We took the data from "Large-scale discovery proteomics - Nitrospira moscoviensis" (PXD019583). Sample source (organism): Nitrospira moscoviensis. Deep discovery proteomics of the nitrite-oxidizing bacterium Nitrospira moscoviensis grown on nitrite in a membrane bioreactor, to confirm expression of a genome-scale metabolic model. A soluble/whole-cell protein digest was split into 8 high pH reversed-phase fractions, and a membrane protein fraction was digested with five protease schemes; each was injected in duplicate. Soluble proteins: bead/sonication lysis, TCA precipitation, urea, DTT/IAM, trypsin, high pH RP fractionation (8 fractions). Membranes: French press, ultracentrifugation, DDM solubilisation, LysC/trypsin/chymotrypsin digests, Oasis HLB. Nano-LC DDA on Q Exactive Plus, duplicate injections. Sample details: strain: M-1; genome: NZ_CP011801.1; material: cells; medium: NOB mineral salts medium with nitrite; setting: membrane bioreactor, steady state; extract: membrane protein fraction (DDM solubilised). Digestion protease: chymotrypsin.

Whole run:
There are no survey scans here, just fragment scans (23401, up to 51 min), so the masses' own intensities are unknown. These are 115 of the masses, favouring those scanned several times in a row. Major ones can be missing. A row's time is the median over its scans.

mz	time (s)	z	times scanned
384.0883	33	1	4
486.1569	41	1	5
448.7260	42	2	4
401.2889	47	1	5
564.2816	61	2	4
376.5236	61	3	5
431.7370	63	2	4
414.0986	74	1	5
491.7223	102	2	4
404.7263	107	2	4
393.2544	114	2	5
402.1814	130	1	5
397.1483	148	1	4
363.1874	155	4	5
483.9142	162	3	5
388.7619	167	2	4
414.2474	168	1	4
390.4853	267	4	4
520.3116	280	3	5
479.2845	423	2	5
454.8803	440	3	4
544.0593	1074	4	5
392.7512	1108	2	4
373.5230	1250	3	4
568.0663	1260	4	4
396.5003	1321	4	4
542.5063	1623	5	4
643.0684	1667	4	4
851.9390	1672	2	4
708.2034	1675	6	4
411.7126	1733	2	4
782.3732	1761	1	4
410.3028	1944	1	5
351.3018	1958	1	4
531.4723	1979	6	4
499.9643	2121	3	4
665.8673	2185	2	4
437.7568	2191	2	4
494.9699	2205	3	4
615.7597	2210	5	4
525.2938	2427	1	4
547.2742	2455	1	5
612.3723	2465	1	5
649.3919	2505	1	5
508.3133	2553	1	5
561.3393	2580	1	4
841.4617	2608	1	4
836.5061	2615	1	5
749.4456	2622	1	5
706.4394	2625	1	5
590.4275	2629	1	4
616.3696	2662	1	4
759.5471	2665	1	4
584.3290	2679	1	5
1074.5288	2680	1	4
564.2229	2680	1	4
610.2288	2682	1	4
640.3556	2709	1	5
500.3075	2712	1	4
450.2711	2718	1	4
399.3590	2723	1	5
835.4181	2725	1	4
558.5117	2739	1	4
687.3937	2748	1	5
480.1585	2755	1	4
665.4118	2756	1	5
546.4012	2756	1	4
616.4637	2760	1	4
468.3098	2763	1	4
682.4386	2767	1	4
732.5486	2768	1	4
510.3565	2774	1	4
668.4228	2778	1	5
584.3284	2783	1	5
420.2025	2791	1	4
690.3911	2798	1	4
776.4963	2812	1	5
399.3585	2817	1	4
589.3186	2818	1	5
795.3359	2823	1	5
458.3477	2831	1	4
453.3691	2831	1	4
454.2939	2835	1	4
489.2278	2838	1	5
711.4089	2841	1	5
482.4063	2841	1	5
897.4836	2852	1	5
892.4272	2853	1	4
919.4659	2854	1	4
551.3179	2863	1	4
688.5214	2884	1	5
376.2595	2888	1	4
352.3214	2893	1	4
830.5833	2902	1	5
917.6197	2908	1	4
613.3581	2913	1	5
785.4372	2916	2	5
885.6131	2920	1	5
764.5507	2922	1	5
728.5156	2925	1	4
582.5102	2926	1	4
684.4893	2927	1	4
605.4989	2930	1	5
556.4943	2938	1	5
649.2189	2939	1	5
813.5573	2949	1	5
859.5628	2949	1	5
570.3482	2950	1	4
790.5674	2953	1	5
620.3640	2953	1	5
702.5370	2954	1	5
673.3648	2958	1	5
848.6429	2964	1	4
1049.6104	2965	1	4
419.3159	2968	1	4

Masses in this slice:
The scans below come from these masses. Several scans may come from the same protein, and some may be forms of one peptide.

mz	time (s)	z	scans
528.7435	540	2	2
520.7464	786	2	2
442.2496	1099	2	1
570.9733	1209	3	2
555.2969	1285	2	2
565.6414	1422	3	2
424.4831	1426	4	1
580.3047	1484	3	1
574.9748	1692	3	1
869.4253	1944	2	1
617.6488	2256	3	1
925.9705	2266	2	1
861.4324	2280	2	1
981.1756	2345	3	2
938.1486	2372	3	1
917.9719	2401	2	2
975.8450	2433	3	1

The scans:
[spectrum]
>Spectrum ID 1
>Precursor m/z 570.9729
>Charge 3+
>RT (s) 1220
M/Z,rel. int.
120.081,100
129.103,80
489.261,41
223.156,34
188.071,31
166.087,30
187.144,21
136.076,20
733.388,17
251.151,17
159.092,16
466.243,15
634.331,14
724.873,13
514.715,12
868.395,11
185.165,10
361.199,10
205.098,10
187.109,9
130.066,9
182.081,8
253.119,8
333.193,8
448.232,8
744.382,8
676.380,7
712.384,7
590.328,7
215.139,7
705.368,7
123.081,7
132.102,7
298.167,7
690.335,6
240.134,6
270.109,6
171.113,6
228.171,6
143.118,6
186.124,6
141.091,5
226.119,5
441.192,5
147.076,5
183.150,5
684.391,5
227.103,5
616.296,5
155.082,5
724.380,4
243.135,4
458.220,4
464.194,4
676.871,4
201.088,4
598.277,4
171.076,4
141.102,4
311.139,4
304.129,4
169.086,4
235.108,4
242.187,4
Top candidate: HIQSPAAADM[+15.9949]IKVKW
Confidence in the match: 0.90
Next best: none in contention
Protein: DUF481 domain-containing protein (NITMOv2_0200, A0A0K2G6T4)
Fragment annotation: 205.098 y1, 333.193 y2, 251.151 b2, 466.243 b4, 634.331 b6, 705.368 b7, 361.199 b3-H2O, 448.232 b4-H2O, 223.156 a2, 159.092 W immonium

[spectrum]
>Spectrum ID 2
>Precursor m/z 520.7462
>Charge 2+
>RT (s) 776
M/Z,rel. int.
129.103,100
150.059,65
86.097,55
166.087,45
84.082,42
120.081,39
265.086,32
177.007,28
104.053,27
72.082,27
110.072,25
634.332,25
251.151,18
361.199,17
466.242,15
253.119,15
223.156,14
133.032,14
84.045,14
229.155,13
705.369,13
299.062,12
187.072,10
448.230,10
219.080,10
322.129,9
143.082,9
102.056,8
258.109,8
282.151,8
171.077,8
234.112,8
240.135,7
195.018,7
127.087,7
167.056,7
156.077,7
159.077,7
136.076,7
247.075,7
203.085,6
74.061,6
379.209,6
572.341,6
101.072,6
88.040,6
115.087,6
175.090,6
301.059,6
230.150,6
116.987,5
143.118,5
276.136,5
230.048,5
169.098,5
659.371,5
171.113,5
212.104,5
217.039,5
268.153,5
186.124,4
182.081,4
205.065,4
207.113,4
Relative to scan 1, the neutral mass is about 670.42 Da lighter. Shared peaks include that scan's b2, b4, b6 and b7.
Top candidate: HIQSPAAADM
Confidence in the match: 0.99
Next best: none in contention
Protein: DUF481 domain-containing protein (NITMOv2_0200, A0A0K2G6T4)
Fragment annotation: 150.059 y1, 265.086 y2, 251.151 b2, 379.209 b3, 466.242 b4, 282.151 b5²⁺, 634.332 b6, 705.369 b7, 247.075 y2-H2O, 361.199 b3-H2O, 448.230 b4-H2O, 223.156 a2, 240.135 int(PAA), 258.109 int(AAD), 84.045 Q-NH3 immonium, 86.097 L/I immonium, 88.040 D immonium, 101.072 Q immonium, 104.053 M immonium, 110.072 H immonium

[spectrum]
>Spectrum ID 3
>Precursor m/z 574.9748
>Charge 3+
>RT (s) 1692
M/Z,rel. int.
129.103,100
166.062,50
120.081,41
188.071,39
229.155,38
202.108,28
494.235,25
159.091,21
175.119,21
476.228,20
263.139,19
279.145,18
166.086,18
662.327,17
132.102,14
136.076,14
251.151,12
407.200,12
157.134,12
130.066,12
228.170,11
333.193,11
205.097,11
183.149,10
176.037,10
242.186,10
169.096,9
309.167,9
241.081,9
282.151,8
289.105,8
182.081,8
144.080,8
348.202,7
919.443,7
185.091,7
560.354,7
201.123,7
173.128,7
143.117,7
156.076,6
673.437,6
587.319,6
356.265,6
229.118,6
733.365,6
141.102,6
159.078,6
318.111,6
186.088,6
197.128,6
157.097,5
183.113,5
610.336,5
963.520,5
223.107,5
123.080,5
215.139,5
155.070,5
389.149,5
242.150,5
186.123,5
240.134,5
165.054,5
Top candidate: [+27.9949]-HIQSPAAADMIKVKW
Confidence in the match: 0.90
Next best: none in contention
Protein: DUF481 domain-containing protein (NITMOv2_0200, A0A0K2G6T4)
Fragment annotation: 205.097 y1, 333.193 y2, 560.354 y4, 673.437 y5, 166.062 b1, 279.145 b2, 407.200 b3, 494.235 b4, 662.327 b6, 733.365 b7, 919.443 b9, 476.228 b4-H2O, 251.151 a2, 240.134 int(PAA), 318.111 int(ADM), 356.265 int(KVK), 389.149 int(AADM), 159.091 W immonium

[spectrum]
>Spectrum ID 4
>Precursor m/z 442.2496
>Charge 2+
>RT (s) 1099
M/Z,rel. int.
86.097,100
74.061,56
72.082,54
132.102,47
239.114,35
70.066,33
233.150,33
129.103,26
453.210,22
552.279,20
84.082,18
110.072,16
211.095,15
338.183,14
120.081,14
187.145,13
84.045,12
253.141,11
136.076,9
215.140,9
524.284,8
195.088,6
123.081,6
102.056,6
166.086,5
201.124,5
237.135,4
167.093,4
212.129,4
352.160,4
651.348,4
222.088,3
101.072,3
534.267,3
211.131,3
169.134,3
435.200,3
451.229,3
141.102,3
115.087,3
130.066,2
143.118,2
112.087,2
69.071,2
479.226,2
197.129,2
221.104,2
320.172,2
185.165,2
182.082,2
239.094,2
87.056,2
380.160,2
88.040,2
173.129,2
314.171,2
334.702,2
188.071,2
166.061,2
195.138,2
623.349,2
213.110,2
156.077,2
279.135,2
Top candidate: THVDVVTL
Confidence in the match: 0.99
Next best: none in contention
Protein: DUF481 domain-containing protein (NITMOv2_0200, A0A0K2G6T4)
Fragment annotation: 132.102 y1, 233.150 y2, 239.114 b2, 338.183 b3, 453.210 b4, 552.279 b5, 651.348 b6, 215.140 y2-H2O, 221.104 b2-H2O, 320.172 b3-H2O, 435.200 b4-H2O, 534.267 b5-H2O, 74.061 a1, 524.284 a5, 623.349 a6, 173.129 int(VT-CO), 201.124 int(VT), 237.135 int(HV), 314.171 int(VDV), 352.160 int(HVD), 451.229 int(HVDV), 72.082 V immonium, 86.097 L/I immonium, 88.040 D immonium, 110.072 H immonium

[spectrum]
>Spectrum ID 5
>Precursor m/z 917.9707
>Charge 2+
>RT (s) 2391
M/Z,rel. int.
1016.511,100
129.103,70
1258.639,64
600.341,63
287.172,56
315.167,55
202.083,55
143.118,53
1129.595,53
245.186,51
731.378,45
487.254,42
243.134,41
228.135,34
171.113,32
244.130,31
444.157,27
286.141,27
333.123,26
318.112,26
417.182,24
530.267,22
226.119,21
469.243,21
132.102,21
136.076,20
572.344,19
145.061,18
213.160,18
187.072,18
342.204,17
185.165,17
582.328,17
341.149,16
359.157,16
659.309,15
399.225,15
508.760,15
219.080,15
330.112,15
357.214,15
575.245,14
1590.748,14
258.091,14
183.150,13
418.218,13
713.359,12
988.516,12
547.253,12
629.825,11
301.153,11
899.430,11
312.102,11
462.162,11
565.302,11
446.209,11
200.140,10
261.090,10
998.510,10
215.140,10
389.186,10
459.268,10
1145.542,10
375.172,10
Top candidate: KDGSVIMGEVIEMSGGLL
Confidence in the match: 0.99
Next best: none in contention
Protein: DUF481 domain-containing protein (NITMOv2_0200, A0A0K2G6T4)
Fragment annotation: 132.102 y1, 245.186 y2, 244.130 b2, 301.153 b3, 487.254 b5, 600.341 b6, 731.378 b7, 1016.511 b10, 508.760 b10²⁺, 1129.595 b11, 565.302 b11²⁺, 1258.639 b12, 629.825 b12²⁺, 1590.748 b16, 226.119 b2-H2O, 469.243 b5-H2O, 582.328 b6-H2O, 899.430 b9-H2O, 998.510 b10-H2O, 572.344 a6, 988.516 a10, 202.083 int(SGG), 228.135 int(GGL), 286.141 int(GEV), 315.167 int(SGGL), 318.112 int(MGE), 333.123 int(MSGG), 342.204 int(EVI), 357.214 int(GSVI), 359.157 int(DGSV), 399.225 int(GEVI), 417.182 int(MGEV)

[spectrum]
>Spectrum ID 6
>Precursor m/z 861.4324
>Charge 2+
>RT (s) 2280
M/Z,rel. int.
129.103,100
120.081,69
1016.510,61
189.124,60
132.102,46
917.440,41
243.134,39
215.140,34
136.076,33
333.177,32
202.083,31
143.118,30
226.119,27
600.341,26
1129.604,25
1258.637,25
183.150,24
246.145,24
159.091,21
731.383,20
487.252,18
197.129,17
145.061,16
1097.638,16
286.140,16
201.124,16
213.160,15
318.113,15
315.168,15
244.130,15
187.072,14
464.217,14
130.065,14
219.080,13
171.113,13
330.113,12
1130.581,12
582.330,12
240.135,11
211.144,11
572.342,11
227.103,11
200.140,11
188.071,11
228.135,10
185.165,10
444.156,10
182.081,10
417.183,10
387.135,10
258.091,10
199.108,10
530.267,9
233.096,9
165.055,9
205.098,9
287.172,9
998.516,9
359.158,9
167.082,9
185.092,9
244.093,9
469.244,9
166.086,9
Relative to scan 5, the neutral mass is about 113.08 Da lighter. Recurring here: scan 5's b2, b5, b6, b7, b10, b11, b12 and y1.
Top candidate: KDGSVIMGEVIEMSGGL
Confidence in the match: 0.99
Next best: none in contention
Protein: DUF481 domain-containing protein (NITMOv2_0200, A0A0K2G6T4)
Fragment annotation: 132.102 y1, 189.124 y2, 246.145 y3, 333.177 y4, 464.217 y5, 244.130 b2, 487.252 b5, 600.341 b6, 731.383 b7, 917.440 b9, 1016.510 b10, 1129.604 b11, 1258.637 b12, 171.113 y2-H2O, 228.135 y3-H2O, 315.168 y4-H2O, 226.119 b2-H2O, 227.103 b2-NH3, 469.244 b5-H2O, 582.330 b6-H2O, 572.342 a6, 202.083 int(SGG), 286.140 int(GEV), 318.113 int(MGE), 359.158 int(DGSV), 417.183 int(MGEV)

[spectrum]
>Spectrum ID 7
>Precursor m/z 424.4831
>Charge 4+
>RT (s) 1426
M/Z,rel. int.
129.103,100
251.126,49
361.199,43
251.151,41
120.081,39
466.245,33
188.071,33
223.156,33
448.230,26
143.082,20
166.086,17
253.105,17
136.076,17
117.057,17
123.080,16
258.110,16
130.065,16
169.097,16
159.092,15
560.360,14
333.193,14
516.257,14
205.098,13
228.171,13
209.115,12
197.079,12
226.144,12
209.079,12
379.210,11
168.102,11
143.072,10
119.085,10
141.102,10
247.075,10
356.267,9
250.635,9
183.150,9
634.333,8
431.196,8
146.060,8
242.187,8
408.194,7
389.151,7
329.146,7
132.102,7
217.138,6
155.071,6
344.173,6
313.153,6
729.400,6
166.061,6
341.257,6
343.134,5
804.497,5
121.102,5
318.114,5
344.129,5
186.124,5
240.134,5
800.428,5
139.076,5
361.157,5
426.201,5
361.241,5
Against scan 1, this peptide measures about 15.99 Da lighter. The peaks in common include that scan's b2, b4, b6, y1 and y2.
Top candidate: HIQSPAAADMIKVKW
Confidence in the match: 0.99
Next best: none in contention
Protein: DUF481 domain-containing protein (NITMOv2_0200, A0A0K2G6T4)
Fragment annotation: 205.098 y1, 333.193 y2, 560.360 y4, 251.151 b2, 379.210 b3, 466.245 b4, 634.333 b6, 361.199 b3-H2O, 448.230 b4-H2O, 223.156 a2, 240.134 int(PAA), 258.110 int(AAD), 313.153 int(QSP), 318.114 int(ADM), 329.146 int(AAAD), 341.257 int(IKV), 356.267 int(KVK), 389.151 int(AADM), 426.201 int(PAAAD), 431.196 int(ADMI), 159.092 W immonium

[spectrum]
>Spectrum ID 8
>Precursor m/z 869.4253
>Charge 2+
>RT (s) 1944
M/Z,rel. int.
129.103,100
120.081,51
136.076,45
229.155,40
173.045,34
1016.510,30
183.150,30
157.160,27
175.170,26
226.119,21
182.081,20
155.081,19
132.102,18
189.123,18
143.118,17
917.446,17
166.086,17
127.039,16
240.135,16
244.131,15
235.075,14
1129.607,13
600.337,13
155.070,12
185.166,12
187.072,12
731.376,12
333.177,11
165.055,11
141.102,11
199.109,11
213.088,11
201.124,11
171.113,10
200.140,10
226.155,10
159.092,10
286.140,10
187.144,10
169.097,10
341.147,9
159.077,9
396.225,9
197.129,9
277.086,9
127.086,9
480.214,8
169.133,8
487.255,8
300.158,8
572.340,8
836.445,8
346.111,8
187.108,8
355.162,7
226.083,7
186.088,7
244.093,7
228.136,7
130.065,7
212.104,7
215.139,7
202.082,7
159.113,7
Relative to scan 6, the neutral mass is about 15.99 Da heavier. Recurring here: that scan's b6, b7, b9, b10, b11, y1, y2 and y4. Shifted by that mass: scan 6's y5 to 480.214.
Top candidate: KDGSVIMGEVIEM[+15.9949]SGGL
Confidence in the match: 0.99
Next best: none in contention
Protein: DUF481 domain-containing protein (NITMOv2_0200, A0A0K2G6T4)
Fragment annotation: 132.102 y1, 189.123 y2, 333.177 y4, 480.214 y5, 244.131 b2, 487.255 b5, 600.337 b6, 731.376 b7, 917.446 b9, 1016.510 b10, 1129.607 b11, 171.113 y2-H2O, 228.136 y3-H2O, 226.119 b2-H2O, 572.340 a6

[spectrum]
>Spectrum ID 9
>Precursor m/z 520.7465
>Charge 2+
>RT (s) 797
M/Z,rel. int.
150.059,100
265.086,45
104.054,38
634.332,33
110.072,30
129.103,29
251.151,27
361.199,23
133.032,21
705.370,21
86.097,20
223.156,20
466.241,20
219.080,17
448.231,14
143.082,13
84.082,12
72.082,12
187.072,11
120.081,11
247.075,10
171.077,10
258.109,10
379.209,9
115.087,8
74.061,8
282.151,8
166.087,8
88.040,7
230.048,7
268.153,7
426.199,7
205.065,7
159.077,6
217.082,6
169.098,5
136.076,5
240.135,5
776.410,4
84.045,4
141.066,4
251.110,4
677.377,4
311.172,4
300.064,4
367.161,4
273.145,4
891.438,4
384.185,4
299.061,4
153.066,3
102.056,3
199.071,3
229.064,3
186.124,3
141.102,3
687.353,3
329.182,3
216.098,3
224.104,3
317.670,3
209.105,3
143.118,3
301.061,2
Same precursor as scan 2 and at about the same time. Shared peaks include that scan's b2, b3, b4, b5²⁺, b6, b7, y1 and y2.
Top candidate: HIQSPAAADM
Confidence in the match: 0.99
Next best: none in contention
Protein: DUF481 domain-containing protein (NITMOv2_0200, A0A0K2G6T4)
Fragment annotation: 150.059 y1, 265.086 y2, 251.151 b2, 379.209 b3, 466.241 b4, 282.151 b5²⁺, 634.332 b6, 317.670 b6²⁺, 705.370 b7, 776.410 b8, 891.438 b9, 247.075 y2-H2O, 361.199 b3-H2O, 448.231 b4-H2O, 273.145 b5-H2O²⁺, 687.353 b7-H2O, 223.156 a2, 677.377 a7, 115.087 int(AA-CO), 141.102 int(PA-CO), 143.082 int(AA), 159.077 int(AD-CO), 169.098 int(PA), 187.072 int(AD), 216.098 int(QS), 240.135 int(PAA), 258.109 int(AAD), 311.172 int(PAAA), 329.182 int(IQS), 384.185 int(QSPA), 426.199 int(PAAAD), 84.045 Q-NH3 immonium, 86.097 L/I immonium, 88.040 D immonium, 104.054 M immonium, 110.072 H immonium

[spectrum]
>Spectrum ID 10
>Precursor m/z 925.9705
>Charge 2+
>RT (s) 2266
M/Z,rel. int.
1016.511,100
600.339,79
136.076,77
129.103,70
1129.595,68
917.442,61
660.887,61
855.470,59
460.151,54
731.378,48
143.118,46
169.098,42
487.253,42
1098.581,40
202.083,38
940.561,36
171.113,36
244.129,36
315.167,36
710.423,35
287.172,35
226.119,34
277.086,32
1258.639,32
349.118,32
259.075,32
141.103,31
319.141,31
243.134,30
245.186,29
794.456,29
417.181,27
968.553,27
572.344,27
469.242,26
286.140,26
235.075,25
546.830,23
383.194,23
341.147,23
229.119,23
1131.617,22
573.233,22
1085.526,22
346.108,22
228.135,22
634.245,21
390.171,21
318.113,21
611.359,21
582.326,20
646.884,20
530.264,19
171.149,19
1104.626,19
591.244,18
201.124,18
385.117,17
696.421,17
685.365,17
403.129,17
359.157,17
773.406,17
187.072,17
Against scan 5, this peptide measures about 16.00 Da heavier. The peaks in common include scan 5's b2, b5, b6, b7, b10, b11, b12 and y2.
Top candidate: KDGSVIMGEVIEM[+15.9949]SGGLL
Confidence in the match: 0.99
Next best: none in contention
Protein: DUF481 domain-containing protein (NITMOv2_0200, A0A0K2G6T4)
Fragment annotation: 245.186 y2, 244.129 b2, 487.253 b5, 600.339 b6, 731.378 b7, 917.442 b9, 1016.511 b10, 1129.595 b11, 1258.639 b12, 226.119 b2-H2O, 469.242 b5-H2O, 582.326 b6-H2O, 572.344 a6, 202.083 int(SGG), 228.135 int(GGL), 286.140 int(GEV), 315.167 int(SGGL), 318.113 int(MGE), 349.118 int(M[+15.9949]SGG), 359.157 int(DGSV), 390.171 int(IEM[+15.9949]), 417.181 int(MGEV)

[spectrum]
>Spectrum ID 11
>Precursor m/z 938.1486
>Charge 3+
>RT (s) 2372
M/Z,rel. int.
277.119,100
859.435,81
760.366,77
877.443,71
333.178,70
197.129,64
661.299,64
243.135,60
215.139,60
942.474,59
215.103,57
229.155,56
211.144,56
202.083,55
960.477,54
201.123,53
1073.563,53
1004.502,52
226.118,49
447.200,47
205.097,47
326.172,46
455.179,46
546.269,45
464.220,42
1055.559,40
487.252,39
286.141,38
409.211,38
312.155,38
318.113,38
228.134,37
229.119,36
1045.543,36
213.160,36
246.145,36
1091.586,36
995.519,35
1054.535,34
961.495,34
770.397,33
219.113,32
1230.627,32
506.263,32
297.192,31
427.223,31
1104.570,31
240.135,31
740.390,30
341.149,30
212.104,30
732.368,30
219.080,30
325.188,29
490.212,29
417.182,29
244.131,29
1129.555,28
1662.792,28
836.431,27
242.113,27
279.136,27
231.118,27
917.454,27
Compared with scan 6, the neutral mass is about 1090.57 Da heavier. The peaks in common include scan 6's y3, y4 and y5.
Top candidate: EPTHVDVVTLKDGSVIMGEVIEMSGGL
Confidence in the match: 0.60
Next best: none in contention
Protein: DUF481 domain-containing protein (NITMOv2_0200, A0A0K2G6T4), if the peptide is right
Fragment annotation: 246.145 y3, 333.178 y4, 464.220 y5, 877.443 b8, 1091.586 b10, 1004.502 b19²⁺, 228.134 y3-H2O, 447.200 b4-H2O, 546.269 b5-H2O, 661.299 b6-H2O, 760.366 b7-H2O, 859.435 b8-H2O, 960.477 b9-H2O, 1073.563 b10-H2O, 995.519 b19-H2O²⁺, 1045.543 b20-NH3²⁺, 202.083 int(SGG), 226.118 int(GSV-H2O), 244.131 int(GSV), 286.141 int(GEV), 318.113 int(MGE), 417.182 int(MGEV)

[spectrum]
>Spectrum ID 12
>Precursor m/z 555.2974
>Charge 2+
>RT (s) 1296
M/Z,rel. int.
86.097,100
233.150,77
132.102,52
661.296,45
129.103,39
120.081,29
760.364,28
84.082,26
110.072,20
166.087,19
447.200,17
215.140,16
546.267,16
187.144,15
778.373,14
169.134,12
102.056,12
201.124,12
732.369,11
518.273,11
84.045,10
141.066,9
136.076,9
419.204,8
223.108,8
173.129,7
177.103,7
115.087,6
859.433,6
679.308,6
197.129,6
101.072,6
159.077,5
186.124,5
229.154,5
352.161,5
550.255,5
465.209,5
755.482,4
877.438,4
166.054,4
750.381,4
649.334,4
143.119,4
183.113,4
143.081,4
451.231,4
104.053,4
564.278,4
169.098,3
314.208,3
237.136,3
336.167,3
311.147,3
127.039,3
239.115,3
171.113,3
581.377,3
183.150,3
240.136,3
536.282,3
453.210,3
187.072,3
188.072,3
Against scan 4, the neutral mass is about 226.10 Da heavier. Recurring here: scan 4's y1 and y2. Shifted by that mass: that scan's b2 to 465.209 (b4 here), b3 to 564.278 (b5 here), b4 to 679.308 (b6 here), b5 to 778.373 (b7 here), b6 to 877.438 (b8 here).
Top candidate: EPTHVDVVTL
Confidence in the match: 0.99
Next best: none in contention
Protein: DUF481 domain-containing protein (NITMOv2_0200, A0A0K2G6T4)
Fragment annotation: 132.102 y1, 233.150 y2, 465.209 b4, 564.278 b5, 679.308 b6, 778.373 b7, 877.438 b8, 215.140 y2-H2O, 314.208 y3-H2O, 447.200 b4-H2O, 546.267 b5-H2O, 661.296 b6-H2O, 760.364 b7-H2O, 859.433 b8-H2O, 102.056 a1, 536.282 a5, 750.381 a7, 173.129 int(VT-CO), 183.113 int(VT-H2O), 201.124 int(VT), 237.136 int(HV), 239.115 int(TH), 336.167 int(PTH), 352.161 int(HVD), 451.231 int(HVDV), 453.210 int(THVD), 649.334 int(PTHVDV), 84.045 E-H2O immonium, 86.097 L/I immonium, 110.072 H immonium

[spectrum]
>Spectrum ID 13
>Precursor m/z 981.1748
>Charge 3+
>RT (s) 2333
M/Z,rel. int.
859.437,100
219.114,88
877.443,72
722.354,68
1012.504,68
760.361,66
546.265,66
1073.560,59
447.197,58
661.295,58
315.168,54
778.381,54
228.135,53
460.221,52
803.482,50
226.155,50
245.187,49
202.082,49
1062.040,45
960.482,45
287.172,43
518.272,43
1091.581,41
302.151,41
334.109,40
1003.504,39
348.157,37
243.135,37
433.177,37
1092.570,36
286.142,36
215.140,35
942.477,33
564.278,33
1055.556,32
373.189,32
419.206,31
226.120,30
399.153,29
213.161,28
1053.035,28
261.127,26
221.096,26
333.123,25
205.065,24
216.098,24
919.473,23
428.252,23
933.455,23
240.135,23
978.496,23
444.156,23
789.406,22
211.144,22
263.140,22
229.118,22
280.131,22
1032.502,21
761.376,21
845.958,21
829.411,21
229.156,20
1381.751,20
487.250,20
Relative to scan 12, the neutral mass is about 1831.92 Da heavier. Recurring here: that scan's b5, b7 and b8.
Top candidate: EPTHVDVVTLKDGSVIM[+15.9949]GEVIEMSGGLL
Confidence in the match: 0.90
Next best: none in contention
Protein: DUF481 domain-containing protein (NITMOv2_0200, A0A0K2G6T4)
Fragment annotation: 245.187 y2, 564.278 b5, 778.381 b7, 877.443 b8, 978.496 b9, 1091.581 b10, 789.406 b15²⁺, 845.958 b16²⁺, 919.473 b17²⁺, 1012.504 b19²⁺, 1062.040 b20²⁺, 428.252 y5-H2O, 447.197 b4-H2O, 546.265 b5-H2O, 661.295 b6-H2O, 760.361 b7-H2O, 859.437 b8-H2O, 960.482 b9-H2O, 1073.560 b10-H2O, 1003.504 b19-H2O²⁺, 1053.035 b20-H2O²⁺, 202.082 int(SGG), 205.065 int(M[+15.9949]G), 213.161 int(VI), 215.140 int(TL), 228.135 int(GGL), 229.118 int(EV), 243.135 int(IE), 261.127 int(IM[+15.9949]), 286.142 int(GEV), 315.168 int(SGGL), 333.123 int(MSGG), 334.109 int(M[+15.9949]GE), 433.177 int(M[+15.9949]GEV)

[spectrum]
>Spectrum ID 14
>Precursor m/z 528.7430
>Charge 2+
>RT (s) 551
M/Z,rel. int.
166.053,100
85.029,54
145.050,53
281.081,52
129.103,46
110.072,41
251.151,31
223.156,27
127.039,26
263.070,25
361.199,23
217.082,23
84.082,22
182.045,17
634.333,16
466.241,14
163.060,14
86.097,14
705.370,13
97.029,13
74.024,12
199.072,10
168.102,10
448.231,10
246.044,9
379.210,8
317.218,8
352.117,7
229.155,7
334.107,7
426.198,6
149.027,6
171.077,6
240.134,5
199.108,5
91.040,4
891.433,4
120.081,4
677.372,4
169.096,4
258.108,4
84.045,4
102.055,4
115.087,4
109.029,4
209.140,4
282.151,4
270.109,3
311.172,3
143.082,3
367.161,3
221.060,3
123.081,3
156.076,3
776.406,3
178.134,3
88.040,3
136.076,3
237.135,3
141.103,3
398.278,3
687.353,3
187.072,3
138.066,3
Against scan 9, this peptide measures about 15.99 Da heavier. Recurring here: scan 9's b2, b3, b4, b5²⁺, b6, b7, b8 and b9. Shifted by that mass: that scan's y1 to 166.053, y2 to 281.081.
Top candidate: HIQSPAAADM[+15.9949]
Confidence in the match: 0.99
Next best: none in contention
Protein: DUF481 domain-containing protein (NITMOv2_0200, A0A0K2G6T4)
Fragment annotation: 166.053 y1, 281.081 y2, 352.117 y3, 251.151 b2, 379.210 b3, 466.241 b4, 282.151 b5²⁺, 634.333 b6, 705.370 b7, 776.406 b8, 891.433 b9, 102.055 y1-CH4SO, 217.082 y2-CH4SO, 263.070 y2-H2O, 334.107 y3-H2O, 361.199 b3-H2O, 448.231 b4-H2O, 687.353 b7-H2O, 223.156 a2, 677.372 a7, 115.087 int(AA-CO), 141.103 int(PA-CO), 143.082 int(AA), 169.096 int(PA), 187.072 int(AD), 240.134 int(PAA), 258.108 int(AAD), 311.172 int(PAAA), 426.198 int(PAAAD), 84.045 Q-NH3 immonium, 86.097 L/I immonium, 88.040 D immonium, 110.072 H immonium

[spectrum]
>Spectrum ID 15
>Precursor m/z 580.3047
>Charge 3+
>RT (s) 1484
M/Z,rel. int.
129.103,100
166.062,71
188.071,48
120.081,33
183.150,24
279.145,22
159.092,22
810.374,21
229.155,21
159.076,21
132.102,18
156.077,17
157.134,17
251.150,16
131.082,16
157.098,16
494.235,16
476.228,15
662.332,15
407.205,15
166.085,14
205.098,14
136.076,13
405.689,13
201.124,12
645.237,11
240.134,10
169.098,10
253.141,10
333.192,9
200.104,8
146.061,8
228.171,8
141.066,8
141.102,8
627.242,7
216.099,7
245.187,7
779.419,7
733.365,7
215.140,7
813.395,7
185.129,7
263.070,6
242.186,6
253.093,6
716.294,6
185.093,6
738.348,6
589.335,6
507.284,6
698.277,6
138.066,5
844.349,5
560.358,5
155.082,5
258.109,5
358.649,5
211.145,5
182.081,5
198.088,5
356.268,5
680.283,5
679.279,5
Against scan 3, this peptide measures about 15.99 Da heavier. Recurring here: that scan's b2, b3, b4, b6, b7, y1, y2 and y4.
Top candidate: [+27.9949]-HIQSPAAADM[+15.9949]IKVKW
Confidence in the match: 0.90
Next best: none in contention
Protein: DUF481 domain-containing protein (NITMOv2_0200, A0A0K2G6T4)
Fragment annotation: 205.098 y1, 333.192 y2, 560.358 y4, 166.062 b1, 279.145 b2, 407.205 b3, 494.235 b4, 662.332 b6, 733.365 b7, 476.228 b4-H2O, 138.066 a1, 251.150 a2, 240.134 int(PAA), 258.109 int(AAD), 356.268 int(KVK), 159.092 W immonium

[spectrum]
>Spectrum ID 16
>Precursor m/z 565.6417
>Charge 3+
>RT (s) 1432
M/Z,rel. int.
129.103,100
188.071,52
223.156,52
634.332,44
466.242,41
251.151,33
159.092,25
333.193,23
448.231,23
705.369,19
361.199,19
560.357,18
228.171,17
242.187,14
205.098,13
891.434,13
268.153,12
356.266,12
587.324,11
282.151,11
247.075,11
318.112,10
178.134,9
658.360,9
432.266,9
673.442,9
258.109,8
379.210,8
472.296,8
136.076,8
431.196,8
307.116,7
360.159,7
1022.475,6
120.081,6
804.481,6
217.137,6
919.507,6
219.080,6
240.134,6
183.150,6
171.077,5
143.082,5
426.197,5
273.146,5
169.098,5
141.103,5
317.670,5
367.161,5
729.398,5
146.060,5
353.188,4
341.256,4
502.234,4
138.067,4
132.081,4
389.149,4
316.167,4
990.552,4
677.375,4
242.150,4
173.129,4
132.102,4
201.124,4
Same neutral mass as scan 7, in a different charge state and at about the same time. The peaks in common include that scan's b2, b3, b4, b6, y1, y2 and y4.
Top candidate: HIQSPAAADMIKVKW
Confidence in the match: 0.99
Next best: none in contention
Protein: DUF481 domain-containing protein (NITMOv2_0200, A0A0K2G6T4)
Fragment annotation: 205.098 y1, 333.193 y2, 432.266 y3, 560.357 y4, 673.442 y5, 804.481 y6, 919.507 y7, 990.552 y8, 251.151 b2, 379.210 b3, 466.242 b4, 282.151 b5²⁺, 634.332 b6, 317.670 b6²⁺, 705.369 b7, 353.188 b7²⁺, 891.434 b9, 1022.475 b10, 316.167 y2-NH3, 361.199 b3-H2O, 448.231 b4-H2O, 273.146 b5-H2O²⁺, 223.156 a2, 677.375 a7, 141.103 int(PA-CO), 143.082 int(AA), 169.098 int(PA), 219.080 int(DM-CO), 228.171 int(KV), 240.134 int(PAA), 242.150 int(IQ), 242.187 int(IK), 247.075 int(DM), 258.109 int(AAD), 318.112 int(ADM), 341.256 int(IKV), 356.266 int(KVK), 360.159 int(DMI), 389.149 int(AADM), 426.197 int(PAAAD), 431.196 int(ADMI), 472.296 int(MIKV), 159.092 W immonium

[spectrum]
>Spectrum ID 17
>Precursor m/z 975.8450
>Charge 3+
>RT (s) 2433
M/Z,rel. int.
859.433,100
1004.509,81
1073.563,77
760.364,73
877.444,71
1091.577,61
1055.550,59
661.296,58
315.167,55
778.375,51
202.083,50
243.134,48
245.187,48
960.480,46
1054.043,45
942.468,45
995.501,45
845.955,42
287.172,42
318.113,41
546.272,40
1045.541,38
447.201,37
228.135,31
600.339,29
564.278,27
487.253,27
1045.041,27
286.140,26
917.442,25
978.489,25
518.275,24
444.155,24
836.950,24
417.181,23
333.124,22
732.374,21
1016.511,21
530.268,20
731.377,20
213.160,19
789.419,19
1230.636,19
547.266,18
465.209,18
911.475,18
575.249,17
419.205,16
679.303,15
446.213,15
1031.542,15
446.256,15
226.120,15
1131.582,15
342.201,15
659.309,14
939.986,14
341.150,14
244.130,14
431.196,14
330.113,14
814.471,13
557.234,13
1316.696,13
Compared with scan 13, this peptide measures about 15.99 Da lighter. Shared peaks include that scan's b5, b7, b8, b9, b10, b15²⁺, b16²⁺ and y2. Moved by the same mass, divided by the ion's charge: that scan's b17²⁺ to 911.475, b19²⁺ to 1004.509, b20²⁺ to 1054.043.
Top candidate: EPTHVDVVTLKDGSVIMGEVIEMSGGLL
Confidence in the match: 0.90
Next best: none in contention
Protein: DUF481 domain-containing protein (NITMOv2_0200, A0A0K2G6T4)
Fragment annotation: 245.187 y2, 446.256 y5, 465.209 b4, 564.278 b5, 679.303 b6, 778.375 b7, 877.444 b8, 978.489 b9, 1091.577 b10, 789.419 b15²⁺, 845.955 b16²⁺, 911.475 b17²⁺, 939.986 b18²⁺, 1004.509 b19²⁺, 1054.043 b20²⁺, 447.201 b4-H2O, 546.272 b5-H2O, 661.296 b6-H2O, 760.364 b7-H2O, 859.433 b8-H2O, 960.480 b9-H2O, 1073.563 b10-H2O, 1316.696 b12-H2O, 836.950 b16-H2O²⁺, 995.501 b19-H2O²⁺, 1045.041 b20-H2O²⁺, 202.083 int(SGG), 213.160 int(VI), 228.135 int(GGL), 243.134 int(IE), 244.130 int(KD), 286.140 int(GEV), 315.167 int(SGGL), 318.113 int(MGE), 333.124 int(MSGG), 342.201 int(EVI), 417.181 int(MGEV), 431.196 int(IMGE), 1045.541 b20-H2O²⁺ iso1

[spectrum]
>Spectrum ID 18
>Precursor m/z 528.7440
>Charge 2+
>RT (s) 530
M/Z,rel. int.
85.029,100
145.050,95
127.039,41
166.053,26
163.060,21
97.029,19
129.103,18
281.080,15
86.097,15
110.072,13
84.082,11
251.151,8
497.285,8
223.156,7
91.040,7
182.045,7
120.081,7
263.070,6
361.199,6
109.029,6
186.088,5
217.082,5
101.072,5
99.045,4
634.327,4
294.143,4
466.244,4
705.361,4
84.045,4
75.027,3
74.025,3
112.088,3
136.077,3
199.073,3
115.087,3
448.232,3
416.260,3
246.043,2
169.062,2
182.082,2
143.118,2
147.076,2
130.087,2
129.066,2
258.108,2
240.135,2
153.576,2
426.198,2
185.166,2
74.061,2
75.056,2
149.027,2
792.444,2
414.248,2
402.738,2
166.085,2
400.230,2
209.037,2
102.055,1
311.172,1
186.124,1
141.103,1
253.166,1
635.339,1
Same precursor as scan 14 and at about the same time. Recurring here: scan 14's b2, b4, b6, b7, y1 and y2.
Top candidate: HIQSPAAADM[+15.9949]
Confidence in the match: 0.99
Next best: none in contention
Protein: DUF481 domain-containing protein (NITMOv2_0200, A0A0K2G6T4)
Fragment annotation: 166.053 y1, 281.080 y2, 251.151 b2, 466.244 b4, 634.327 b6, 705.361 b7, 102.055 y1-CH4SO, 217.082 y2-CH4SO, 263.070 y2-H2O, 361.199 b3-H2O, 448.232 b4-H2O, 223.156 a2, 240.135 int(PAA), 258.108 int(AAD), 311.172 int(PAAA), 426.198 int(PAAAD), 84.045 Q-NH3 immonium, 86.097 L/I immonium, 101.072 Q immonium, 110.072 H immonium

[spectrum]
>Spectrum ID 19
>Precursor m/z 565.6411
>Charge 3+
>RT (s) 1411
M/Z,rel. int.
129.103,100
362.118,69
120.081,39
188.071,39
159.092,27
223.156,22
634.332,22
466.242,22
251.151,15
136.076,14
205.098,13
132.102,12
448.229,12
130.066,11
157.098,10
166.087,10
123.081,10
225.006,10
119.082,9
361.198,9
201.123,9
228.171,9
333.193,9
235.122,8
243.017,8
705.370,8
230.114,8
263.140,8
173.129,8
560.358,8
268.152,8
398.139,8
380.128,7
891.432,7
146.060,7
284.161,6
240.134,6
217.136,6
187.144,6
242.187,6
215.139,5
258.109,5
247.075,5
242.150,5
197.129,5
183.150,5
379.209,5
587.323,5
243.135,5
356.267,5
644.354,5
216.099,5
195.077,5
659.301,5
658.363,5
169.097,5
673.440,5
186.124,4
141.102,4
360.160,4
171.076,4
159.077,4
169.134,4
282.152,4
The same precursor as scan 16 and at about the same time. Recurring here: scan 16's b5²⁺, b6, b7, b9, y1, y2, y4 and y5.
Top candidate: HIQSPAAADMIKVKW
Confidence in the match: 0.99
Next best: none in contention
Protein: DUF481 domain-containing protein (NITMOv2_0200, A0A0K2G6T4)
Fragment annotation: 205.098 y1, 333.193 y2, 560.358 y4, 673.440 y5, 251.151 b2, 379.209 b3, 466.242 b4, 282.152 b5²⁺, 634.332 b6, 705.370 b7, 891.432 b9, 361.198 b3-H2O, 448.229 b4-H2O, 223.156 a2, 240.134 int(PAA), 258.109 int(AAD), 356.267 int(KVK), 360.160 int(DMI), 159.092 W immonium

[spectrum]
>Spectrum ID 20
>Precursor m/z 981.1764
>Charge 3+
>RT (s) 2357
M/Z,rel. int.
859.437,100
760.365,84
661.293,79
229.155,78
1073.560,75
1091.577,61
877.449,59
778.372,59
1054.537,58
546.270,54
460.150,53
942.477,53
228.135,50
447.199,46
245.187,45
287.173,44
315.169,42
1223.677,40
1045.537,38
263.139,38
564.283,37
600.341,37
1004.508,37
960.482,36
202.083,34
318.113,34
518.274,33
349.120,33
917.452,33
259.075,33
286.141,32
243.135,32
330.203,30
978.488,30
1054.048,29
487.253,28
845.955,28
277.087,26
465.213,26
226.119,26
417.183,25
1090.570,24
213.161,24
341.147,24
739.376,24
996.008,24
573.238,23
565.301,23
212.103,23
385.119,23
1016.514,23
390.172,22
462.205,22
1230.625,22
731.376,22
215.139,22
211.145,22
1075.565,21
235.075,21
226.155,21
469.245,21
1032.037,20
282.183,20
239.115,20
Same precursor as scan 13 and at about the same time. A modification may sit on another residue here, which would move the fragments between the two sites. Shared peaks include that scan's b5, b7, b8, b9, b10, b16²⁺ and y2.
Top candidate: EPTHVDVVTLKDGSVIMGEVIEM[+15.9949]SGGLL
Confidence in the match: 0.90
Next best: none in contention
Protein: DUF481 domain-containing protein (NITMOv2_0200, A0A0K2G6T4)
Fragment annotation: 245.187 y2, 465.213 b4, 564.283 b5, 778.372 b7, 877.449 b8, 978.488 b9, 1091.577 b10, 845.955 b16²⁺, 1004.508 b19²⁺, 1054.048 b20²⁺, 1045.537 y10-H2O, 917.452 y18-NH3²⁺, 1230.625 y24-NH3²⁺, 447.199 b4-H2O, 546.270 b5-H2O, 661.293 b6-H2O, 760.365 b7-H2O, 859.437 b8-H2O, 960.482 b9-H2O, 1073.560 b10-H2O, 731.376 b14-NH3²⁺, 996.008 b19-NH3²⁺, 202.083 int(SGG), 213.161 int(VI), 215.139 int(TL), 228.135 int(GGL), 235.075 int(M[+15.9949]S), 239.115 int(TH), 243.135 int(IE), 259.075 int(EM[+15.9949]-H2O), 277.087 int(EM[+15.9949]), 286.141 int(GEV), 315.169 int(SGGL), 318.113 int(MGE), 349.120 int(M[+15.9949]SGG), 390.172 int(IEM[+15.9949]), 417.183 int(MGEV)

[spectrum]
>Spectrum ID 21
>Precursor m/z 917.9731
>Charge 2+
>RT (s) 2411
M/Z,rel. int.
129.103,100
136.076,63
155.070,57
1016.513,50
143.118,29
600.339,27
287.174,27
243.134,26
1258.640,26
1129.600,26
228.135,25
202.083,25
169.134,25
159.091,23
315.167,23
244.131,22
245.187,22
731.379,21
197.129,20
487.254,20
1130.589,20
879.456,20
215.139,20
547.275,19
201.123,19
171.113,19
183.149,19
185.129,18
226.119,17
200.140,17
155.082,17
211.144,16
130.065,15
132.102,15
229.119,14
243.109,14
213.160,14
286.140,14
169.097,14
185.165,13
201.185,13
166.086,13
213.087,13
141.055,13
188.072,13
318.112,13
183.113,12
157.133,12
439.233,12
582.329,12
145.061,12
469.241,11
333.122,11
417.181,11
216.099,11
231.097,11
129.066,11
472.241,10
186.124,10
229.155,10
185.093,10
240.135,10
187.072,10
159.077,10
Same precursor as scan 5 and at about the same time. Recurring here: that scan's b5, b6, b7, b10, b11, b12, y1 and y2.
Top candidate: KDGSVIMGEVIEMSGGLL
Confidence in the match: 0.99
Next best: none in contention
Protein: DUF481 domain-containing protein (NITMOv2_0200, A0A0K2G6T4)
Fragment annotation: 132.102 y1, 245.187 y2, 244.131 b2, 487.254 b5, 600.339 b6, 731.379 b7, 1016.513 b10, 1129.600 b11, 1258.640 b12, 226.119 b2-H2O, 469.241 b5-H2O, 582.329 b6-H2O, 202.083 int(SGG), 228.135 int(GGL), 286.140 int(GEV), 315.167 int(SGGL), 318.112 int(MGE), 333.122 int(MSGG), 417.181 int(MGEV)

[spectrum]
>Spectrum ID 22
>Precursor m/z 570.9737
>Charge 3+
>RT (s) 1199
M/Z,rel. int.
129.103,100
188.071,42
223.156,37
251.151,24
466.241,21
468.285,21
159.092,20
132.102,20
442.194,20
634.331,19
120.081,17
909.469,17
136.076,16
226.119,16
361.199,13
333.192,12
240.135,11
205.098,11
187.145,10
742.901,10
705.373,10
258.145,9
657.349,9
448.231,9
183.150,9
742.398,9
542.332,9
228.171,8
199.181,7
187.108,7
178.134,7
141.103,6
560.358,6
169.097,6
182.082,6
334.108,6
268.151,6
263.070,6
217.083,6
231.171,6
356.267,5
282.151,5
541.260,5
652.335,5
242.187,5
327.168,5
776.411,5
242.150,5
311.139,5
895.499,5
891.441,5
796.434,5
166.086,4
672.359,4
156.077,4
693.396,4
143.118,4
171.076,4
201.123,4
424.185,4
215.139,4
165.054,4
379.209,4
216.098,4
The same precursor as scan 1 and at about the same time. The peaks in common include scan 1's b2, b4, b6, b7, y1 and y2.
Top candidate: HIQSPAAADM[+15.9949]IKVKW
Confidence in the match: 0.99
Next best: none in contention
Protein: DUF481 domain-containing protein (NITMOv2_0200, A0A0K2G6T4)
Fragment annotation: 205.098 y1, 333.192 y2, 560.358 y4, 251.151 b2, 379.209 b3, 466.241 b4, 282.151 b5²⁺, 634.331 b6, 705.373 b7, 776.411 b8, 891.441 b9, 361.199 b3-H2O, 448.231 b4-H2O, 223.156 a2, 240.135 int(PAA), 327.168 int(SPAA), 334.108 int(ADM[+15.9949]), 356.267 int(KVK), 159.092 W immonium
Apparently also in the isolation window: KEPLPQTDVL (2+), giving 132.102 y1, 231.171 y2, 258.145 b2, 468.285 b4, 672.359 y6, 693.396 b6, 909.469 b8

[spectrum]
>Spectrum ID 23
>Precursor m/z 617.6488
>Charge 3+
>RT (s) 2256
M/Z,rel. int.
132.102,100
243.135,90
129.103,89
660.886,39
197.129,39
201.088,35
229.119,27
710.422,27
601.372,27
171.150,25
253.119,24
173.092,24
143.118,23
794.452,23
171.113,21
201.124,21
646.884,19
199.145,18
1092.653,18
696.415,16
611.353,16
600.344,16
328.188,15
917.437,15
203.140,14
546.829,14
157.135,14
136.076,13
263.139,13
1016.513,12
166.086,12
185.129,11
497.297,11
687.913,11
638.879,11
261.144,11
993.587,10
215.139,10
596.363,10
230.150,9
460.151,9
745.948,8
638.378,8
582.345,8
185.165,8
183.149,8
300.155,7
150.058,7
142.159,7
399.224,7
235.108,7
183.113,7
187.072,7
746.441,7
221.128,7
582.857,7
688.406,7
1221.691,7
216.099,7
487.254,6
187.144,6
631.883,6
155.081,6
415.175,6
Same neutral mass as scan 10, in a different charge state and at about the same time. Recurring here: that scan's b5, b6, b9 and b10.
Top candidate: KDGSVIMGEVIEM[+15.9949]SGGLL
Confidence in the match: 0.90
Next best: none in contention
Protein: DUF481 domain-containing protein (NITMOv2_0200, A0A0K2G6T4)
Fragment annotation: 132.102 y1, 487.254 b5, 600.344 b6, 917.437 b9, 1016.513 b10

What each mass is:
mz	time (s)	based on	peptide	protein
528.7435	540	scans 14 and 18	HIQSPAAADM[+15.9949]	DUF481 domain-containing protein (A0A0K2G6T4)
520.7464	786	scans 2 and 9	HIQSPAAADM	DUF481 domain-containing protein (A0A0K2G6T4)
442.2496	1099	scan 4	THVDVVTL	DUF481 domain-containing protein (A0A0K2G6T4)
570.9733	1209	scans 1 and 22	HIQSPAAADM[+15.9949]IKVKW	DUF481 domain-containing protein (A0A0K2G6T4)
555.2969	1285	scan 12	EPTHVDVVTL	DUF481 domain-containing protein (A0A0K2G6T4)
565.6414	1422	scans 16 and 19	HIQSPAAADMIKVKW	DUF481 domain-containing protein (A0A0K2G6T4)
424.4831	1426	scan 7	HIQSPAAADMIKVKW	DUF481 domain-containing protein (A0A0K2G6T4)
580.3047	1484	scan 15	[+27.9949]-HIQSPAAADM[+15.9949]IKVKW	DUF481 domain-containing protein (A0A0K2G6T4)
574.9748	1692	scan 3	[+27.9949]-HIQSPAAADMIKVKW	DUF481 domain-containing protein (A0A0K2G6T4)
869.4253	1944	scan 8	KDGSVIMGEVIEM[+15.9949]SGGL	DUF481 domain-containing protein (A0A0K2G6T4)
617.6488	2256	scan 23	KDGSVIMGEVIEM[+15.9949]SGGLL	DUF481 domain-containing protein (A0A0K2G6T4)
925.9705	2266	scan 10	KDGSVIMGEVIEM[+15.9949]SGGLL	DUF481 domain-containing protein (A0A0K2G6T4)
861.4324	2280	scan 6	KDGSVIMGEVIEMSGGL	DUF481 domain-containing protein (A0A0K2G6T4)
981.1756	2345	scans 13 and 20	EPTHVDVVTLKDGSVIM[+15.9949]GEVIEMSGGLL	DUF481 domain-containing protein (A0A0K2G6T4)
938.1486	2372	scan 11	EPTHVDVVTLKDGSVIMGEVIEMSGGL (uncertain)	DUF481 domain-containing protein (A0A0K2G6T4), if the peptide is right
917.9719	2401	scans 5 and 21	KDGSVIMGEVIEMSGGLL	DUF481 domain-containing protein (A0A0K2G6T4)
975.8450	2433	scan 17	EPTHVDVVTLKDGSVIMGEVIEMSGGLL	DUF481 domain-containing protein (A0A0K2G6T4)

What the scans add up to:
- Scans 1, 2, 3, 4, 5, 6, 7, 8, 9, 10, 12, 13, 14, 15, 16, 17, 18, 19, 20, 21, 22 and 23: 7 peptides of DUF481 domain-containing protein (NITMOv2_0200, A0A0K2G6T4). These scans cover residues 23-65 of its 356 residues. Scan 11 may belong here too.